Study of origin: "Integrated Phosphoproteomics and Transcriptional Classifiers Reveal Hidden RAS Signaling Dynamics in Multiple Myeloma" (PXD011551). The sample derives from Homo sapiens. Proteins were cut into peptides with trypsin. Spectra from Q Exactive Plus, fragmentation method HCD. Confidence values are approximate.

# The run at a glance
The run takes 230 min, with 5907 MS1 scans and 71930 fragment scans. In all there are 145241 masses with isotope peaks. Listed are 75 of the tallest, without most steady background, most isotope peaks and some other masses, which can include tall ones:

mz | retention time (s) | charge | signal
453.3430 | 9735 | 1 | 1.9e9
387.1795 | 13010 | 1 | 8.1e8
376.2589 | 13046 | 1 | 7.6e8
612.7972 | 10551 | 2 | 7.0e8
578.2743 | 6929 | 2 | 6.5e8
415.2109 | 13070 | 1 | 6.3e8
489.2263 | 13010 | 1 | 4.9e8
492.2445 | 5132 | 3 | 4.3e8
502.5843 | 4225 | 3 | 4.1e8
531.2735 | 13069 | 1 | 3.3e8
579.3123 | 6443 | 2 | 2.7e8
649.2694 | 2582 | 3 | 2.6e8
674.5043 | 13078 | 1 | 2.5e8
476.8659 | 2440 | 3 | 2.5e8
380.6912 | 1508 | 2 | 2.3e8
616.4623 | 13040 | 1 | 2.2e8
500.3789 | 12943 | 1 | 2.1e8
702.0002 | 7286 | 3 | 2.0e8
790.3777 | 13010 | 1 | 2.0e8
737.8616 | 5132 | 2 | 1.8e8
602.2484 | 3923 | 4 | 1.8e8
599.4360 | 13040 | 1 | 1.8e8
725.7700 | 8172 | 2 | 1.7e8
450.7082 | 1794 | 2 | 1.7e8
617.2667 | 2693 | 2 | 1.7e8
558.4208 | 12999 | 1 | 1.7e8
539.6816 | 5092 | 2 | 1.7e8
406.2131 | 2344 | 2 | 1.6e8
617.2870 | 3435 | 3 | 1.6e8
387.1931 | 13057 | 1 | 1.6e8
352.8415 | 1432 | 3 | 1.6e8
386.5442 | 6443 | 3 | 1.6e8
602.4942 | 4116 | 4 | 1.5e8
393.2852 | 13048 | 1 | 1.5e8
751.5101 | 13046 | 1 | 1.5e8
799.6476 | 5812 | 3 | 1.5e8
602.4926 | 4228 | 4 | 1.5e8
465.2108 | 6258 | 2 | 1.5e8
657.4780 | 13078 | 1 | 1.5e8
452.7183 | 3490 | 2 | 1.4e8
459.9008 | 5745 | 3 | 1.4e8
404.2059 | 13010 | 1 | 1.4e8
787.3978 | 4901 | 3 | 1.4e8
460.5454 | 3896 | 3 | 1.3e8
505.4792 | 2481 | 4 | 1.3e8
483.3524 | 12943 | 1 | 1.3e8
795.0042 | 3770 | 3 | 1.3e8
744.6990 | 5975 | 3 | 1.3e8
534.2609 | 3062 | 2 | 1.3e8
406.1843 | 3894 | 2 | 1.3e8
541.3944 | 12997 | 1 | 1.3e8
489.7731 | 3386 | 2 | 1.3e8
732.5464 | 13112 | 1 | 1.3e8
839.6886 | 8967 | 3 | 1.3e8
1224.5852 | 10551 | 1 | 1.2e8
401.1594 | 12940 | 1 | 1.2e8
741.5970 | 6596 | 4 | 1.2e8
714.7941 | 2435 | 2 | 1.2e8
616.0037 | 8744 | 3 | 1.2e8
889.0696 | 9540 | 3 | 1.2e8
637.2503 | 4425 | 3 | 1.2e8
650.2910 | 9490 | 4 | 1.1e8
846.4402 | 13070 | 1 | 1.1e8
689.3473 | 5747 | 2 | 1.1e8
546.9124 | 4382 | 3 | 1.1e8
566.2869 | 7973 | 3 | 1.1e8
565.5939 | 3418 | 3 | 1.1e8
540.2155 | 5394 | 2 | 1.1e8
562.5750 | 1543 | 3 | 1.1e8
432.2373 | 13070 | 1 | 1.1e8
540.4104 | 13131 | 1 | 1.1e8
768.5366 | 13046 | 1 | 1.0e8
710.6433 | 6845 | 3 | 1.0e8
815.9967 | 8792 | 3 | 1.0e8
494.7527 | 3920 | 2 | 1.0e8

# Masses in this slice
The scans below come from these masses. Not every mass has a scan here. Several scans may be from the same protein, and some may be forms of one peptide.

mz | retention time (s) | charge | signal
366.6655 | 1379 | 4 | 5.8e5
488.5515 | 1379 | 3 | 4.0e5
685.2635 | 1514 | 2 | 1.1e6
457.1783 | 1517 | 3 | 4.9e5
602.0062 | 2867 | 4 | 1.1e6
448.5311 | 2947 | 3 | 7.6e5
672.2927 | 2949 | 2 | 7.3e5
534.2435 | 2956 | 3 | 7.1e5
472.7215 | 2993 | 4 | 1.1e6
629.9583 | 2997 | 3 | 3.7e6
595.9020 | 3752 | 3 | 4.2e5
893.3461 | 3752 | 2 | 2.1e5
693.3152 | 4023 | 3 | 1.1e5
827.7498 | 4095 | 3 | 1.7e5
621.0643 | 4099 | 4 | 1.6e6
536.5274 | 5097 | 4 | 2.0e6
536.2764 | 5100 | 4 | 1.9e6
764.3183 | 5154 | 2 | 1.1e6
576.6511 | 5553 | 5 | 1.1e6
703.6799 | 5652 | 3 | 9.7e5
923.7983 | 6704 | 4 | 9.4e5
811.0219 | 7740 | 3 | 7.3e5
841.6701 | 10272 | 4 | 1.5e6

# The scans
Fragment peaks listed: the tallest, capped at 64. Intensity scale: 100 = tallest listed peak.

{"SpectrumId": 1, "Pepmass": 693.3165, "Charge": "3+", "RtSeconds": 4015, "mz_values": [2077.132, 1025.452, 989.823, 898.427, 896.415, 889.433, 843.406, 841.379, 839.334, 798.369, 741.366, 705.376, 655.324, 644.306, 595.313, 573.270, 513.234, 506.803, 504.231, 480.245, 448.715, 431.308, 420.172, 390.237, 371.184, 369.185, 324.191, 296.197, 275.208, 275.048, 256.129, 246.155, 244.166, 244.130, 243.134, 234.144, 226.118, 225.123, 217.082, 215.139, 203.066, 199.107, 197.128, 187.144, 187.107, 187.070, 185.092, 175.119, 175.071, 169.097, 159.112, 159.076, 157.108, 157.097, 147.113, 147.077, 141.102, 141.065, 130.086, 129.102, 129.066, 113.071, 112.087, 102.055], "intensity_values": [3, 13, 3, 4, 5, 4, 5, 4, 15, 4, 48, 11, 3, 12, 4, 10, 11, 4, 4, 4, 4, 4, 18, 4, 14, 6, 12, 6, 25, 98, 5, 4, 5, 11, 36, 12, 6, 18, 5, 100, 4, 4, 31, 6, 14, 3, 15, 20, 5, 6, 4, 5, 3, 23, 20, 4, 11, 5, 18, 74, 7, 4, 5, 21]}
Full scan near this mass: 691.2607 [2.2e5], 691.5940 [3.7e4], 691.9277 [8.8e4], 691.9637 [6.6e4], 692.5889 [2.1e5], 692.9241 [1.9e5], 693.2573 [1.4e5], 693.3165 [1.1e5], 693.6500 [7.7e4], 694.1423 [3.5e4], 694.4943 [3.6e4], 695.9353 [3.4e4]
Possible sequences:
#1 SPPREGSQGELTPANS(ph)QSR (low, 55%)
#2 SPPREGSQGELTPANSQS(ph)R (very low, 30%)
Same sequence; the site is what is uncertain.
Protein: COP9 signalosome complex subunit 1 (GPS1, Q13098)
Peak assignments (best match):
102.055  imm(E)
112.087  imm(R-17)
157.097  a2
157.108  y1-18
175.119  y1
185.092  b2
371.184  y7-98^2+
420.172  y7^2+
448.715  b9^2+
504.231  b10-18^2+
513.234  b10^2+
573.270  y5-98
644.306  y6-98
741.366  y7-98
839.334  y7
896.415  b9
898.427  y17-98^2+
1025.452  b10

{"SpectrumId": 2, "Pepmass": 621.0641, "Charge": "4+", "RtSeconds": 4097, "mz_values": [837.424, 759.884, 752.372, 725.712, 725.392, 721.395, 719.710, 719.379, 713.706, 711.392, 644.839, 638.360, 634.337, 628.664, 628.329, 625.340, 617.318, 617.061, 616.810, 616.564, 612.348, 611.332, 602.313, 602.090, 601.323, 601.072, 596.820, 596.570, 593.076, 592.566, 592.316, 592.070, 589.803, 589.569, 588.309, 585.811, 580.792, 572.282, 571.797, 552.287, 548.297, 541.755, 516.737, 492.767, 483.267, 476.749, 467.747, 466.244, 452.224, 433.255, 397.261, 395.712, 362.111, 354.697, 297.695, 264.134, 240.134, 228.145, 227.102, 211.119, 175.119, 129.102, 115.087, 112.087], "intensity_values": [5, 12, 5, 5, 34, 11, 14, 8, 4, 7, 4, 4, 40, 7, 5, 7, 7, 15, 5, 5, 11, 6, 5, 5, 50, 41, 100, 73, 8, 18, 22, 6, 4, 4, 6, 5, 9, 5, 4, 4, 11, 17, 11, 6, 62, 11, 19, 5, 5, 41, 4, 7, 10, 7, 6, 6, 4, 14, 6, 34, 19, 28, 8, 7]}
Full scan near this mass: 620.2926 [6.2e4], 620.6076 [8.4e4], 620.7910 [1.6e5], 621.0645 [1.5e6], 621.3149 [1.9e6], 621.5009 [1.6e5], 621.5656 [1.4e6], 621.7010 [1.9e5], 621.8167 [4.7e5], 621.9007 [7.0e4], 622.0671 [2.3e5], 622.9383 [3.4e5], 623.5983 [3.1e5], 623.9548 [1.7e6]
Possible sequences:
#1 ARPLRVGDTEKPEPERS(ph)PPNR (high, 99%)
Protein: Splicing factor C9orf78 (C9orf78, Q9NZ63)
Peak assignments:
112.087  imm(R-17)
175.119  y1
211.119  b2-17
227.102  PE internal
228.145  b2
297.695  b5^2+
354.697  y6-98^2+
362.111  S(ph)PP internal
433.255  b8^2+
466.244  y4-17
467.747  y8-98^2+
483.267  y4
516.737  y8^2+
548.297  b10^2+
552.287  y5-98
580.792  y10-98^2+
596.570  prec-98^4+
596.820  prec-98^4+ 13C
611.332  b16^3+
612.348  b11^2+
616.564  prec-18^4+
616.810  prec-17^4+
638.360  PLRVGD internal
644.839  y11-98^2+
725.392  b13^2+
759.884  y13-98^2+
837.424  y7-98

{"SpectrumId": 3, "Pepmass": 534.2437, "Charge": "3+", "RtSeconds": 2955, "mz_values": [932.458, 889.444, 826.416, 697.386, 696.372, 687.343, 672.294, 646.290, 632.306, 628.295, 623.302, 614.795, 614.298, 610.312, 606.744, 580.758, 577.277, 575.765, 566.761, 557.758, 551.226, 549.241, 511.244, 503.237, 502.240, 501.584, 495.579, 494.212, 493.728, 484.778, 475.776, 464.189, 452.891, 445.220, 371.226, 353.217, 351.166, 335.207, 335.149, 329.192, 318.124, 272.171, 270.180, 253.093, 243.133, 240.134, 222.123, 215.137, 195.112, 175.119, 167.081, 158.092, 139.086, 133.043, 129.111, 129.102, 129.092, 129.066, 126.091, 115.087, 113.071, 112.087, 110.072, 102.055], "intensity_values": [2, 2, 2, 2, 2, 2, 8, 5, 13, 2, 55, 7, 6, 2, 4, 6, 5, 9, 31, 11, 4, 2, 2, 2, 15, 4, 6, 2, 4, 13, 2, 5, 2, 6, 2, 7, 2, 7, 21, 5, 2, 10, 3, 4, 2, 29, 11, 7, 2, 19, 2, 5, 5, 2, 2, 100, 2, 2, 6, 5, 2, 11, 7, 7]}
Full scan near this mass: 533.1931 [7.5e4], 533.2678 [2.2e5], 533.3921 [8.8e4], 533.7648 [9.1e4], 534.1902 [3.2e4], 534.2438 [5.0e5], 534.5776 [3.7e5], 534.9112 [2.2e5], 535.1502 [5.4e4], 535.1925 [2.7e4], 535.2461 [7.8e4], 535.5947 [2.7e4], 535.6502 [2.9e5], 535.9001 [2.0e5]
Possible sequences:
#1 EKLENSRS(ph)LEC(cam)R (medium, 70%)
#2 EKLENS(ph)RSLEC(cam)R (very low, 30%)
Same sequence; the site is what is uncertain.
Protein: EH domain-binding protein 1 (EHBP1, Q8NDI1)
Peak assignments (best match):
102.055  a1
112.087  imm(R-17)
133.043  imm(C(cam))
158.092  y1-17
175.119  y1
215.137  LE-28 internal
240.134  b2-18
243.133  LE internal
318.124  y2-17
335.149  y2
353.217  b3-18
371.226  b3
445.220  y7-98^2+
464.189  y3
494.212  y7^2+
501.584  prec-98^3+
502.240  y8-98^2+
551.226  y8^2+
566.761  y9-98^2+
577.277  y4
606.744  y9-18^2+
623.302  y10-98^2+
646.290  y5-98
672.294  y10^2+
687.343  y11-98^2+
889.444  y7-98

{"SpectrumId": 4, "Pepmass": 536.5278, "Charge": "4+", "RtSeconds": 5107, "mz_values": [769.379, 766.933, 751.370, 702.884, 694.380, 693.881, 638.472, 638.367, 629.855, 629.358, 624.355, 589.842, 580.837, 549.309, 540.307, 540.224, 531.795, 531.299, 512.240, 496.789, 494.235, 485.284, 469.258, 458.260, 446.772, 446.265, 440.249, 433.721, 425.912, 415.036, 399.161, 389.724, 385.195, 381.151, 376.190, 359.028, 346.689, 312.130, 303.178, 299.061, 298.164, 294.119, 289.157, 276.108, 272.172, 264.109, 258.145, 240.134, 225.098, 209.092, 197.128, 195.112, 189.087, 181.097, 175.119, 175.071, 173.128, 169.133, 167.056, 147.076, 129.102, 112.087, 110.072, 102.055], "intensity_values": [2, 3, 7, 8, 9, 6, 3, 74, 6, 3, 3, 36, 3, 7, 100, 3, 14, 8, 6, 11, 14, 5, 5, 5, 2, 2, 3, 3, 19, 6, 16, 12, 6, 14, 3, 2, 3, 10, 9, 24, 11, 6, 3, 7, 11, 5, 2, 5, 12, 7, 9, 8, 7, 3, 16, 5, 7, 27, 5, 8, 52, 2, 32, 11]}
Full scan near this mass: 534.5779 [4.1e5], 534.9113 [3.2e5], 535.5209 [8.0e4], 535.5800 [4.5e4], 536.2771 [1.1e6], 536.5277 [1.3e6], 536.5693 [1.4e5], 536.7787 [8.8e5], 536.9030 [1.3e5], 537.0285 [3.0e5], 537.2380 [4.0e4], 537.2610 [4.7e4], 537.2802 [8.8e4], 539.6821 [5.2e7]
Possible sequences:
#1 SSHSIKEPVSTLHRLS(ph)QR as its M+1 isotope (high, 98%)
Protein: Pleckstrin homology domain-containing family A member 3 (PLEKHA3, Q9HB20)
Peak assignments:
102.055  imm(E)
110.072  imm(H)
112.087  imm(R-17)
147.076  a2
169.133  PV-28 internal
175.071  b2
175.119  y1
189.087  ST internal
197.128  PV internal
225.098  SH internal
240.134  KE-18 internal
258.145  KE internal
294.119  b3-18
303.178  y2
312.130  b3
376.190  b7-18^2+
381.151  b4-18
385.195  b7^2+
389.724  y6-98^2+
399.161  b4
433.721  b8^2+
446.265  y7-98^2+
458.260  SIKE internal
485.284  y4-98
494.235  b5-18
496.789  y8-98^2+
512.240  b5
540.307  y9-98^2+
589.842  y10-98^2+
638.367  y11-98^2+
702.884  y12-98^2+
751.370  b7-18
766.933  y13-98^2+
769.379  b7

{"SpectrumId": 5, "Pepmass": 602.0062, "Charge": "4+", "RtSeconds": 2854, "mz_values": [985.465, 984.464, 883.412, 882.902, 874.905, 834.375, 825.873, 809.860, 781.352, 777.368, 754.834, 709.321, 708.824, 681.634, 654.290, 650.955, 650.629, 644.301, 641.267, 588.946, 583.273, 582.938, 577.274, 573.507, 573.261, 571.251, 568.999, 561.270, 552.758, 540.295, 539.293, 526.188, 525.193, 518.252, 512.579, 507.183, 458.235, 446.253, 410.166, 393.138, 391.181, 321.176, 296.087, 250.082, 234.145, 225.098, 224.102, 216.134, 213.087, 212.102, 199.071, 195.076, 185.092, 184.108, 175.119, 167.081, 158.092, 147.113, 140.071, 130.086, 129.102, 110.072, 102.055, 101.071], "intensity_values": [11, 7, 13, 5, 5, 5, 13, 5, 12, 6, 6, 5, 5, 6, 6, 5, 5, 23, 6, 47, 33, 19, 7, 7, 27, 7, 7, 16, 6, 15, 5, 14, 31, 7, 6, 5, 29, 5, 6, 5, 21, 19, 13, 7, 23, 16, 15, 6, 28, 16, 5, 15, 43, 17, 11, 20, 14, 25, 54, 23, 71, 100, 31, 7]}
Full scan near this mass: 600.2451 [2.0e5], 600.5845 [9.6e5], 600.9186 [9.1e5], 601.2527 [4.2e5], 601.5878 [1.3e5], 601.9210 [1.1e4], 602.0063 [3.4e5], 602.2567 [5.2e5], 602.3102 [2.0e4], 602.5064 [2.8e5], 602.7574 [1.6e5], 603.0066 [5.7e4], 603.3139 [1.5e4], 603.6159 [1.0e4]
Possible sequences:
#1 QTES(ph)DPDADRTTLNHADHSSK (medium, 75%)
#2 QT(ph)ESDPDADRTTLNHADHSSK (very low, 10%)
#3 QTESDPDADRTT(ph)LNHADHSSK (very low, 10%)
#4 QTESDPDADRT(ph)TLNHADHSSK (very low, 5%)
Same sequence; the site is what is uncertain.
Protein: EH domain-binding protein 1 (EHBP1, Q8NDI1)
Peak assignments (best match):
101.071  a1
102.055  imm(E)
110.072  imm(H)
129.102  y1-18
130.086  y1-17
147.113  y1
212.102  b2-18
213.087  b2-17
216.134  y2-18
225.098  HS internal
234.145  y2
321.176  y3
391.181  y7^2+
458.235  y4
518.252  y14^3+
573.261  y5
588.946  y16^3+
644.301  y6
781.352  y7
825.873  y15-17^2+
834.375  y15^2+
882.902  y16^2+

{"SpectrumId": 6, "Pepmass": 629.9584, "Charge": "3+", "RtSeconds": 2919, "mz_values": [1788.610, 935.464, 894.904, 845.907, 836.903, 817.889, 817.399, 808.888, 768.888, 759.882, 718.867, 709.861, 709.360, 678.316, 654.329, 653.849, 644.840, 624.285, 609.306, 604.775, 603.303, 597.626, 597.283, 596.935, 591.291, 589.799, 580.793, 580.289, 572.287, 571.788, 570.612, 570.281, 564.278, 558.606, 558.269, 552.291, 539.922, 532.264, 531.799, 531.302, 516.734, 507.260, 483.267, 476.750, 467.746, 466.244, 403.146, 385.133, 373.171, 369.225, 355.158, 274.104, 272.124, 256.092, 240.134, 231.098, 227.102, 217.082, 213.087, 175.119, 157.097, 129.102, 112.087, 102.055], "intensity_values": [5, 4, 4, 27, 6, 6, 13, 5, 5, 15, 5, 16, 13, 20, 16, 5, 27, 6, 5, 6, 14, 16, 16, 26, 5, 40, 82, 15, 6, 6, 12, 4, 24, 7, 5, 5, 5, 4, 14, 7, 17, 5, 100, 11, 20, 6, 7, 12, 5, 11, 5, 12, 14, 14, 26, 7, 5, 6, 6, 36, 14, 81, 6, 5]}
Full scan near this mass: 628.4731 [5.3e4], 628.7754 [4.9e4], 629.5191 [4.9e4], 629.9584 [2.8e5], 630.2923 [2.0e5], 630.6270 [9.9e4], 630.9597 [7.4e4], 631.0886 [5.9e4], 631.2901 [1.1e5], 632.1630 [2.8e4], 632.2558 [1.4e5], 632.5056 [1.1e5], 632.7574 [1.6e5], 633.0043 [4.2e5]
Relative to scan 2, this peptide measures about 593.37 Da lighter. Shared peaks include that scan's y1, y4 and y8^2+.
Possible sequences:
#1 VGDTEKPEPERS(ph)PPNR (high, 99%)
Protein: Splicing factor C9orf78 (C9orf78, Q9NZ63)
Peak assignments:
102.055  imm(E)
112.087  imm(R-17)
129.102  a2
157.097  b2
175.119  y1
213.087  TE-18 internal
217.082  DT internal
227.102  PE internal
231.098  TE internal
256.092  GDT-18 internal
272.124  b3
274.104  GDT internal
355.158  b4-18
373.171  b4
403.146  GDTE internal
466.244  y4-17
467.746  y8-98^2+
483.267  y4
516.734  y8^2+
532.264  y9-98^2+
552.291  y5-98
580.793  y10-98^2+
596.935  y15^3+
624.285  prec-17^3+
644.840  y11-98^2+
759.882  y13-98^2+
817.399  y14-98^2+
845.907  y15-98^2+
894.904  y15^2+

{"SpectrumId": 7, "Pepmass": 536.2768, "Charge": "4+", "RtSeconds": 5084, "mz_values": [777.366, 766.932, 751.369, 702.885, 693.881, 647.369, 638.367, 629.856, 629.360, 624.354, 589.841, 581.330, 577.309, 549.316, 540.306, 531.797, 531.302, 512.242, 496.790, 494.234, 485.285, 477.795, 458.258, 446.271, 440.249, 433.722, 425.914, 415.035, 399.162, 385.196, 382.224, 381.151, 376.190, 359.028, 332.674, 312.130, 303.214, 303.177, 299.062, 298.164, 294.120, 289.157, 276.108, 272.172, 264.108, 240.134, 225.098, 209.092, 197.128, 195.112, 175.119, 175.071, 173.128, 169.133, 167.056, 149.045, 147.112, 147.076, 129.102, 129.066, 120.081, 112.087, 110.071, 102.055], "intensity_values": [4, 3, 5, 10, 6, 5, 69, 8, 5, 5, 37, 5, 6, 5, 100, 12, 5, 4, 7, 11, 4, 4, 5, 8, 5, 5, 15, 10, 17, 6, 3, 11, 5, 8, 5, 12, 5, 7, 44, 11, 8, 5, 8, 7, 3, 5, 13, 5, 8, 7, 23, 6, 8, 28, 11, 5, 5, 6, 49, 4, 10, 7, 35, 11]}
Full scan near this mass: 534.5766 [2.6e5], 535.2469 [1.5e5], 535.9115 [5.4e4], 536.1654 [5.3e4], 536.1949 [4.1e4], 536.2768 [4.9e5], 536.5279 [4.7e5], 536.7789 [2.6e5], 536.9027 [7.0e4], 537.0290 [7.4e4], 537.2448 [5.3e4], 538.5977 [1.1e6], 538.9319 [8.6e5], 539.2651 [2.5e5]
Possible sequences:
#1 SSHSIKEPVSTLHRLS(ph)QR (medium, 75%)
#2 SSHSIKEPVST(ph)LHRLSQR (very low, 20%)
Same sequence; the site is what is uncertain.
Protein: Pleckstrin homology domain-containing family A member 3 (PLEKHA3, Q9HB20)
Peak assignments (best match):
102.055  imm(E)
110.071  imm(H)
112.087  imm(R-17)
147.076  a2
169.133  PV-28 internal
175.071  b2
175.119  y1
197.128  PV internal
225.098  SH internal
294.120  b3-18
303.177  y2
312.130  b3
376.190  b7-18^2+
381.151  b4-18
385.196  b7^2+
399.162  b4
433.722  b8^2+
446.271  y7-98^2+
458.258  SIKE internal
485.285  y4-98
494.234  b5-18
496.790  y8-98^2+
512.242  b5
540.306  y9-98^2+
589.841  y10-98^2+
638.367  y11-98^2+
702.885  y12-98^2+
751.369  b7-18
766.932  y13-98^2+

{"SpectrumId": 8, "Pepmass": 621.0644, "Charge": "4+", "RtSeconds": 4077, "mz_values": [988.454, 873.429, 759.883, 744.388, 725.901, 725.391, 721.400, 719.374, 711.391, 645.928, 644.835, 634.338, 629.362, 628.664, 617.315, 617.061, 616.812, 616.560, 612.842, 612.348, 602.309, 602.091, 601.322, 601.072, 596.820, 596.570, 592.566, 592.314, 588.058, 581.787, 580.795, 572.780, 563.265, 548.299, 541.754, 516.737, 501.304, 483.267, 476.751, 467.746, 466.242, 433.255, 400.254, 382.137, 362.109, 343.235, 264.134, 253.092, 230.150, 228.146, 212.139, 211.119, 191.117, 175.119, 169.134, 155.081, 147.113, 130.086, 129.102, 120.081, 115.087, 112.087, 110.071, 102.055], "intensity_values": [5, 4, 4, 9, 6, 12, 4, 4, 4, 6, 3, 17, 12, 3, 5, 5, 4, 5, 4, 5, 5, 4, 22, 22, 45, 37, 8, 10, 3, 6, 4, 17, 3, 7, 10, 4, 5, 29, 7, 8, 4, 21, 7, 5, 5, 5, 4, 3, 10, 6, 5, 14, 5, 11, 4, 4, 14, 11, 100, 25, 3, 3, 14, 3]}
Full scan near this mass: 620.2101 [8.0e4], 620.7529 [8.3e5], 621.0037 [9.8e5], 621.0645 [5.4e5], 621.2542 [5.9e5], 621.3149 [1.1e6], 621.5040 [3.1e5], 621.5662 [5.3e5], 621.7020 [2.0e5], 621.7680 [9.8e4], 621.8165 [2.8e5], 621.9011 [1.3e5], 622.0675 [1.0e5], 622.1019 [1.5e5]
The same precursor as scan 2 and at about the same time. Recurring here: that scan's b2, b8^2+, b10^2+, b11^2+, b13^2+, y1, y4 and y8^2+.
Possible sequences:
#1 ARPLRVGDTEKPEPERS(ph)PPNR (fairly high, 90%)
Protein: Splicing factor C9orf78 (C9orf78, Q9NZ63)
Peak assignments:
102.055  imm(E)
112.087  imm(R-17)
175.119  y1
211.119  b2-17
228.146  b2
362.109  S(ph)PP internal
433.255  b8^2+
466.242  y4-17
467.746  y8-98^2+
483.267  y4
516.737  y8^2+
548.299  b10^2+
580.795  y10-98^2+
596.570  prec-98^4+
596.820  prec-98^4+ 13C
612.348  b11^2+
616.560  prec-18^4+
616.812  prec-17^4+
617.061  prec-17^4+ 13C
617.315  prec-17^4+ 13C2
644.835  y11-98^2+
725.391  b13^2+
759.883  y13-98^2+

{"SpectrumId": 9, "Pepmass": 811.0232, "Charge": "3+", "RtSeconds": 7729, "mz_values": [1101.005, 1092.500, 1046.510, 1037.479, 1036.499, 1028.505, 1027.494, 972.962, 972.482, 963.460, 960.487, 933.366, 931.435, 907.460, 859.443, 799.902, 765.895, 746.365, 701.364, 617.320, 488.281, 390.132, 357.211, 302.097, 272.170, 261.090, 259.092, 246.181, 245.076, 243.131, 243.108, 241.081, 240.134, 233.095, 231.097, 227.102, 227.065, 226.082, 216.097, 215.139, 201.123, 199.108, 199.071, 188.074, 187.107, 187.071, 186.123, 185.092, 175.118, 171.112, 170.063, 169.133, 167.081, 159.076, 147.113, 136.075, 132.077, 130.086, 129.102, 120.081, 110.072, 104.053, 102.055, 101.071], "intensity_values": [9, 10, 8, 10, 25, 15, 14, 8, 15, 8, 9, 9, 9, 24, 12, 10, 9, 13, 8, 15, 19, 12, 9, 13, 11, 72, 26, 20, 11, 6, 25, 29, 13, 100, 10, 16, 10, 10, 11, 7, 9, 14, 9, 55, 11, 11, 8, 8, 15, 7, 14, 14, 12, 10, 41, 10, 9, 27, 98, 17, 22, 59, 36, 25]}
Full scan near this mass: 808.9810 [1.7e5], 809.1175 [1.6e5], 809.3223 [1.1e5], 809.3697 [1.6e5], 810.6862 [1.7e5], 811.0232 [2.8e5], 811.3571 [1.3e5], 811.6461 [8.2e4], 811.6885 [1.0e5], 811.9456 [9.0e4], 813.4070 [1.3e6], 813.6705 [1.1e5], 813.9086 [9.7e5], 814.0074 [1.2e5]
Possible sequences: no reliable match

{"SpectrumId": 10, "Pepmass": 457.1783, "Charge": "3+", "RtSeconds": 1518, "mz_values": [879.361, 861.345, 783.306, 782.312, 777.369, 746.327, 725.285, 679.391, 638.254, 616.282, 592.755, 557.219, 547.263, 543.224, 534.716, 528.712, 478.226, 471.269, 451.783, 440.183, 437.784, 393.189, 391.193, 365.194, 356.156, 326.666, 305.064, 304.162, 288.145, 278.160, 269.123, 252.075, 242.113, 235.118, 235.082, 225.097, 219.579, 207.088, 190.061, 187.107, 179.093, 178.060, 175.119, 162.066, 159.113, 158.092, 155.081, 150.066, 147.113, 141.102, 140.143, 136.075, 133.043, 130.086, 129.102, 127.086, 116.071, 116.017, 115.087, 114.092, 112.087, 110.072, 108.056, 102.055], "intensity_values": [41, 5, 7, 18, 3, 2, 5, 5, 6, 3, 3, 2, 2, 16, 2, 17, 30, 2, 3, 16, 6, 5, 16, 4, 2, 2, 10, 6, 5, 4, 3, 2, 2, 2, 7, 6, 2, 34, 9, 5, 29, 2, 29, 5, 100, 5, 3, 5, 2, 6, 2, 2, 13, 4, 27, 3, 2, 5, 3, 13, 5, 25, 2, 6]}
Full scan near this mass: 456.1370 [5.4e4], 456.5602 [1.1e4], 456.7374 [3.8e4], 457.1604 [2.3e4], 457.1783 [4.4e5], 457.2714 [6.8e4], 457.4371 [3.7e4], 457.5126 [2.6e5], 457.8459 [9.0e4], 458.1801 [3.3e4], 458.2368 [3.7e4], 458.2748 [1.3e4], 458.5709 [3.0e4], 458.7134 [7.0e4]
Possible sequences:
#1 SVS(ph)HPGSC(cam)SSER (high, 99%)
Protein: Pleckstrin homology domain-containing family A member 3 (PLEKHA3, Q9HB20)
Peak assignments:
102.055  imm(E)
110.072  imm(H)
112.087  imm(R-17)
127.086  PG-28 internal
133.043  imm(C(cam))
155.081  PG internal
158.092  y1-17
159.113  a2
175.119  y1
187.107  b2
235.118  HP internal
242.113  PGS internal
304.162  y2
305.064  S(ph)H internal
391.193  y3
393.189  b4-98
440.183  y8^2+
478.226  y4
543.224  y10-98^2+
547.263  b6-98
592.755  y11-98^2+
638.254  y5
725.285  y6
782.312  y7
861.345  y8-18
879.361  y8

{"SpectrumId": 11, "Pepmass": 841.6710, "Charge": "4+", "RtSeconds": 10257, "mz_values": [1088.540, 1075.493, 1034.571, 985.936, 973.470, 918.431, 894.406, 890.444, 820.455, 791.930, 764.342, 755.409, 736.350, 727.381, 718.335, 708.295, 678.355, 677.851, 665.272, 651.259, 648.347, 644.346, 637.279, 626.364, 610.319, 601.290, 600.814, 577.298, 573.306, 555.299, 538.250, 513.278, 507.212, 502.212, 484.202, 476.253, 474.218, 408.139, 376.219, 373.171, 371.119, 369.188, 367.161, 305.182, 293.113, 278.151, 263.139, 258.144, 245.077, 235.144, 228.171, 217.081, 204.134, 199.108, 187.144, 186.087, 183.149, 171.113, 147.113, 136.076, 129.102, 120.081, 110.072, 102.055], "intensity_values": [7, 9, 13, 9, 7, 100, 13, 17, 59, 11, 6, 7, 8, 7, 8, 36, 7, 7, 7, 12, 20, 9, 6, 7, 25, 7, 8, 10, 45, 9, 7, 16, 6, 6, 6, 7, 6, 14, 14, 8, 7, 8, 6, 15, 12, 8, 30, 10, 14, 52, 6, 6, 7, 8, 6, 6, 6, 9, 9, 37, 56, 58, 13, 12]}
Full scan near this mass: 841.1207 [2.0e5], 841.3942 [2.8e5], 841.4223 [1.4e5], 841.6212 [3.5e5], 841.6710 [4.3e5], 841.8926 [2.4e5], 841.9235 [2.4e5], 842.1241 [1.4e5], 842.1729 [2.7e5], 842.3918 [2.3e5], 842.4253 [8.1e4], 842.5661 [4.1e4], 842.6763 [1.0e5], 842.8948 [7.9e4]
Possible sequences: no reliable match

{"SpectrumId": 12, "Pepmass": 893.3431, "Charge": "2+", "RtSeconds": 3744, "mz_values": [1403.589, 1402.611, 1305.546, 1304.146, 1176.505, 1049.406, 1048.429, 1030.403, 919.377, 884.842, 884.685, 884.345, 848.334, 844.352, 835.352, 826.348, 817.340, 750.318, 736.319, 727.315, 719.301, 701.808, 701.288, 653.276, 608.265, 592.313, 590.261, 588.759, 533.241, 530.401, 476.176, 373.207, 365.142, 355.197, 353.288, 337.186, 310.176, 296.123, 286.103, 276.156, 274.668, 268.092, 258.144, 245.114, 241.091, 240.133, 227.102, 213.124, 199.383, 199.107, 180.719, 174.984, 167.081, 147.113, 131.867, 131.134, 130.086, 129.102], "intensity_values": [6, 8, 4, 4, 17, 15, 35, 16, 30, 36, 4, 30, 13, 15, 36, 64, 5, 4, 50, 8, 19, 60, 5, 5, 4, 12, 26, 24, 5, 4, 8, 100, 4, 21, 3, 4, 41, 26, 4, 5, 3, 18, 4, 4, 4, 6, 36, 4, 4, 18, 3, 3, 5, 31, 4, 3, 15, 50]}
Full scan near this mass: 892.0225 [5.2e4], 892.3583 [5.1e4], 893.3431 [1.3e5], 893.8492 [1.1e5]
Possible sequences:
#1 ESS(ph)PEKEAEEGC(cam)PEK (fairly high, 90%)
Protein: 17S U2 SnRNP complex component HTATSF1 (HTATSF1, O43719)
Peak assignments:
129.102  y1-18
130.086  y1-17
147.113  y1
199.107  PE-28 internal
227.102  PE internal
258.144  y2-18
276.156  y2
286.103  b3-98
355.197  y3-18
373.207  y3
533.241  y4
588.759  y10^2+
590.261  y5
653.276  y11^2+
701.288  y6-18
701.808  y12^2+
719.301  y6
736.319  y13-98^2+
844.352  prec-98^2+
848.334  y7
884.345  prec-18^2+
884.842  prec-17^2+
919.377  y8
1030.403  y9-18
1048.429  y9
1176.505  y10
1305.546  y11
1402.611  y12

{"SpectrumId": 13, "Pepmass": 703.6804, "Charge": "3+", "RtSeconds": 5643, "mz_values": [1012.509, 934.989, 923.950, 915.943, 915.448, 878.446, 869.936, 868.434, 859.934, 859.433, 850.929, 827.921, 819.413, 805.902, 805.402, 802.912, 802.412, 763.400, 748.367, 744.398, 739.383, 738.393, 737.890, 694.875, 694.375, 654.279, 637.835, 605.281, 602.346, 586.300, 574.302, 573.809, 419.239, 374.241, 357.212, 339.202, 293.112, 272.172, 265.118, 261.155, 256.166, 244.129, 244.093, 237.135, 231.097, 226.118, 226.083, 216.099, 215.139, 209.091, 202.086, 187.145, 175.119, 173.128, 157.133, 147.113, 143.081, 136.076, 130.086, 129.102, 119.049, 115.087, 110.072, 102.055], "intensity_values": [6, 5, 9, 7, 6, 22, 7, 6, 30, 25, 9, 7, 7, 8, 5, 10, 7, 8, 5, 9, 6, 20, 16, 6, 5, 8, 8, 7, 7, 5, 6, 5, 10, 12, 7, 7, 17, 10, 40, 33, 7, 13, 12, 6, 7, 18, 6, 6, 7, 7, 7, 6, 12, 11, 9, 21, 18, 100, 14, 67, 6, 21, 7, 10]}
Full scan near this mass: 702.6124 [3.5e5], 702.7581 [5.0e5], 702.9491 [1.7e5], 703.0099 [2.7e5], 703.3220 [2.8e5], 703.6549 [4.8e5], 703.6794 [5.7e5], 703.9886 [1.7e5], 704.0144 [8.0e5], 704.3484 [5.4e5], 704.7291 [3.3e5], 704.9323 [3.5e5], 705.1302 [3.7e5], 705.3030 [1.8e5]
Possible sequences:
#1 AAITETQRKPS(ph)EDEVLNK (fairly high, 95%)
Protein: EH domain-binding protein 1 (EHBP1, Q8NDI1)
Peak assignments:
102.055  imm(E)
115.087  a2
129.102  y1-18
130.086  y1-17
143.081  b2
147.113  y1
244.129  y2-17
256.166  b3
261.155  y2
339.202  b4-18
357.212  b4
374.241  y3
602.346  y5
763.400  y13-98^2+
819.413  b15-98^2+
827.921  y14-98^2+
878.446  y15-98^2+
915.448  y8-98
915.943  b16-18^2+
934.989  y16-98^2+
1012.509  y9-98

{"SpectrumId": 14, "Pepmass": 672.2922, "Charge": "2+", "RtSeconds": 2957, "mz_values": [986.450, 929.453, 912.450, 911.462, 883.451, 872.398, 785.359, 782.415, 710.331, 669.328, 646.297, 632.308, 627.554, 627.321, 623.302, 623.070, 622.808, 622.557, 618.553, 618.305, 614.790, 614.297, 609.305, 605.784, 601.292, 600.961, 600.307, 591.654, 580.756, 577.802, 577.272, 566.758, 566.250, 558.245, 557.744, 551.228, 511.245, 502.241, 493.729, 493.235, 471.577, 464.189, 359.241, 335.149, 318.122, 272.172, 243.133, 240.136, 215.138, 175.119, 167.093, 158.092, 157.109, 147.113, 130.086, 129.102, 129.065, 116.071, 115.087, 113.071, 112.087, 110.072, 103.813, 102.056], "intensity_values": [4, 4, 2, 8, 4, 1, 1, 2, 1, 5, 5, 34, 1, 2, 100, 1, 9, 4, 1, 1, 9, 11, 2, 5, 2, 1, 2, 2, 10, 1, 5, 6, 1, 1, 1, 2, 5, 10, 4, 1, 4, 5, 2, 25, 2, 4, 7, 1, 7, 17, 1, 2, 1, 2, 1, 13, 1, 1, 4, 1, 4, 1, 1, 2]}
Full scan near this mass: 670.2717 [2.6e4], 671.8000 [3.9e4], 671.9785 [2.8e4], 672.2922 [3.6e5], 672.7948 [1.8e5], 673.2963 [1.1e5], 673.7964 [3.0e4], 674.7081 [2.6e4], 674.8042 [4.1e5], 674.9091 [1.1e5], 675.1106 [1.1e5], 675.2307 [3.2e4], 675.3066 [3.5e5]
Possible sequences:
#1 LENSRS(ph)LEC(cam)R (high, 98%)
Protein: EH domain-binding protein 1 (EHBP1, Q8NDI1)
Peak assignments:
102.056  imm(E)
112.087  imm(R-17)
157.109  y1-18
158.092  y1-17
175.119  y1
215.138  a2
243.133  b2
318.122  y2-17
335.149  y2
464.189  y3
502.241  y8-98^2+
551.228  y8^2+
566.758  y9-98^2+
577.272  y4
600.307  b5
623.302  prec-98^2+
646.297  y5-98
669.328  b6-98
782.415  b7-98
911.462  b8-98

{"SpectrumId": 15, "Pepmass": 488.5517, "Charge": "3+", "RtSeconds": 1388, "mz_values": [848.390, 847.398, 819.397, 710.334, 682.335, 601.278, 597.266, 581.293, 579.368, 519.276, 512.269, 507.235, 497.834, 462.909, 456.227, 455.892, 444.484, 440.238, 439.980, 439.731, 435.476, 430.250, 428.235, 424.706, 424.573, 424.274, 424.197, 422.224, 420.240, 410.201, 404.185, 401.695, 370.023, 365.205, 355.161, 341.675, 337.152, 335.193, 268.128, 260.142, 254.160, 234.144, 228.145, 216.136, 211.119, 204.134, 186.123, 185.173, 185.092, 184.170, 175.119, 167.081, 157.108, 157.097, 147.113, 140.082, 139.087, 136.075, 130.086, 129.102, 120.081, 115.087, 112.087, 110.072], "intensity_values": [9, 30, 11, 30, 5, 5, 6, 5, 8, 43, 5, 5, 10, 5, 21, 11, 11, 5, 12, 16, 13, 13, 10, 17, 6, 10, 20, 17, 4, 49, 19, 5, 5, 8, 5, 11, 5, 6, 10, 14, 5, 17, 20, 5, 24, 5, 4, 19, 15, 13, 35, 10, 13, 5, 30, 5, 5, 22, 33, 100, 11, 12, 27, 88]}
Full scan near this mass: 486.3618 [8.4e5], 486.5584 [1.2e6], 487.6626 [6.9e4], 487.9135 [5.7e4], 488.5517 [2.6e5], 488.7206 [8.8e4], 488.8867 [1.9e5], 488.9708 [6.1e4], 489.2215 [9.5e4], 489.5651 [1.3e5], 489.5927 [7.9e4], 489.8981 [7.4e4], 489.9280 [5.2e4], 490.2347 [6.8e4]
Possible sequences:
#1 ARHFS(ph)EHPSTSK (high, 99%)
Protein: 17S U2 SnRNP complex component HTATSF1 (HTATSF1, O43719)
Peak assignments:
110.072  imm(H)
112.087  imm(R-17)
120.081  imm(F)
129.102  y1-18
130.086  y1-17
147.113  y1
157.097  PS-28 internal
167.081  PS-18 internal
185.092  PS internal
211.119  b2-17
216.136  y2-18
228.145  b2
234.144  y2
260.142  y5^2+
335.193  y3
365.205  b3
422.224  y4
424.197  b7-98^2+
455.892  prec-98^3+
512.269  b4
519.276  y5
581.293  b5-98
710.334  b6-98
847.398  b7-98

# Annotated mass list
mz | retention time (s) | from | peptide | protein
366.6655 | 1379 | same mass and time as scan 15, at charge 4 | ARHFS(ph)EHPSTSK | HTATSF1
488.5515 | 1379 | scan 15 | ARHFS(ph)EHPSTSK | HTATSF1
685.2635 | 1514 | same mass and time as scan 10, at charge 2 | SVS(ph)HPGSC(cam)SSER | PLEKHA3
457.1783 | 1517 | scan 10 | SVS(ph)HPGSC(cam)SSER | PLEKHA3
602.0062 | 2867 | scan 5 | QTES(ph)DPDADRTTLNHADHSSK (site uncertain) | EHBP1
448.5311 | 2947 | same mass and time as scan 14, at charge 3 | LENSRS(ph)LEC(cam)R | EHBP1
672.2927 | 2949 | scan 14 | LENSRS(ph)LEC(cam)R | EHBP1
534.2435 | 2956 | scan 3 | EKLENSRS(ph)LEC(cam)R (site uncertain) | EHBP1
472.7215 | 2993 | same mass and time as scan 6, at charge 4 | VGDTEKPEPERS(ph)PPNR | C9orf78
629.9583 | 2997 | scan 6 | VGDTEKPEPERS(ph)PPNR | C9orf78
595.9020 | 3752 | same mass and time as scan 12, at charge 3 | ESS(ph)PEKEAEEGC(cam)PEK | HTATSF1
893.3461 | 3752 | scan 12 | ESS(ph)PEKEAEEGC(cam)PEK | HTATSF1
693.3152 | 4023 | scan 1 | SPPREGSQGELTPANS(ph)QSR (site uncertain) | GPS1
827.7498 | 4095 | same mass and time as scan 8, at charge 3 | ARPLRVGDTEKPEPERS(ph)PPNR | C9orf78
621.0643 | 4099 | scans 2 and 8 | ARPLRVGDTEKPEPERS(ph)PPNR | C9orf78
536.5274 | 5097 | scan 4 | SSHSIKEPVSTLHRLS(ph)QR as its M+1 isotope | PLEKHA3
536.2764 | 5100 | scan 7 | SSHSIKEPVSTLHRLS(ph)QR (site uncertain) | PLEKHA3
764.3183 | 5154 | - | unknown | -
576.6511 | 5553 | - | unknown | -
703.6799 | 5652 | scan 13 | AAITETQRKPS(ph)EDEVLNK | EHBP1
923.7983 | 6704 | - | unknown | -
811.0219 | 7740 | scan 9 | unknown | -
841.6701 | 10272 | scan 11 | unknown | -

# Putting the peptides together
- Scans 2, 6 and 8: 2 peptides of Splicing factor C9orf78 (C9orf78, Q9NZ63). These scans cover residues 245-265 of its 289 residues.
- Scans 3, 5, 13 and 14: 4 peptides of EH domain-binding protein 1 (EHBP1, Q8NDI1). These scans cover residues 735-746, 784-804 and 1048-1065 of its 1231 residues.
- Scans 4, 7 and 10: 2 peptides of Pleckstrin homology domain-containing family A member 3 (PLEKHA3, Q9HB20). These scans cover residues 209-238 of its 300 residues.
- Scans 12 and 15: 2 peptides of 17S U2 SnRNP complex component HTATSF1 (HTATSF1, O43719). These scans cover residues 399-410 and 451-465 of its 755 residues.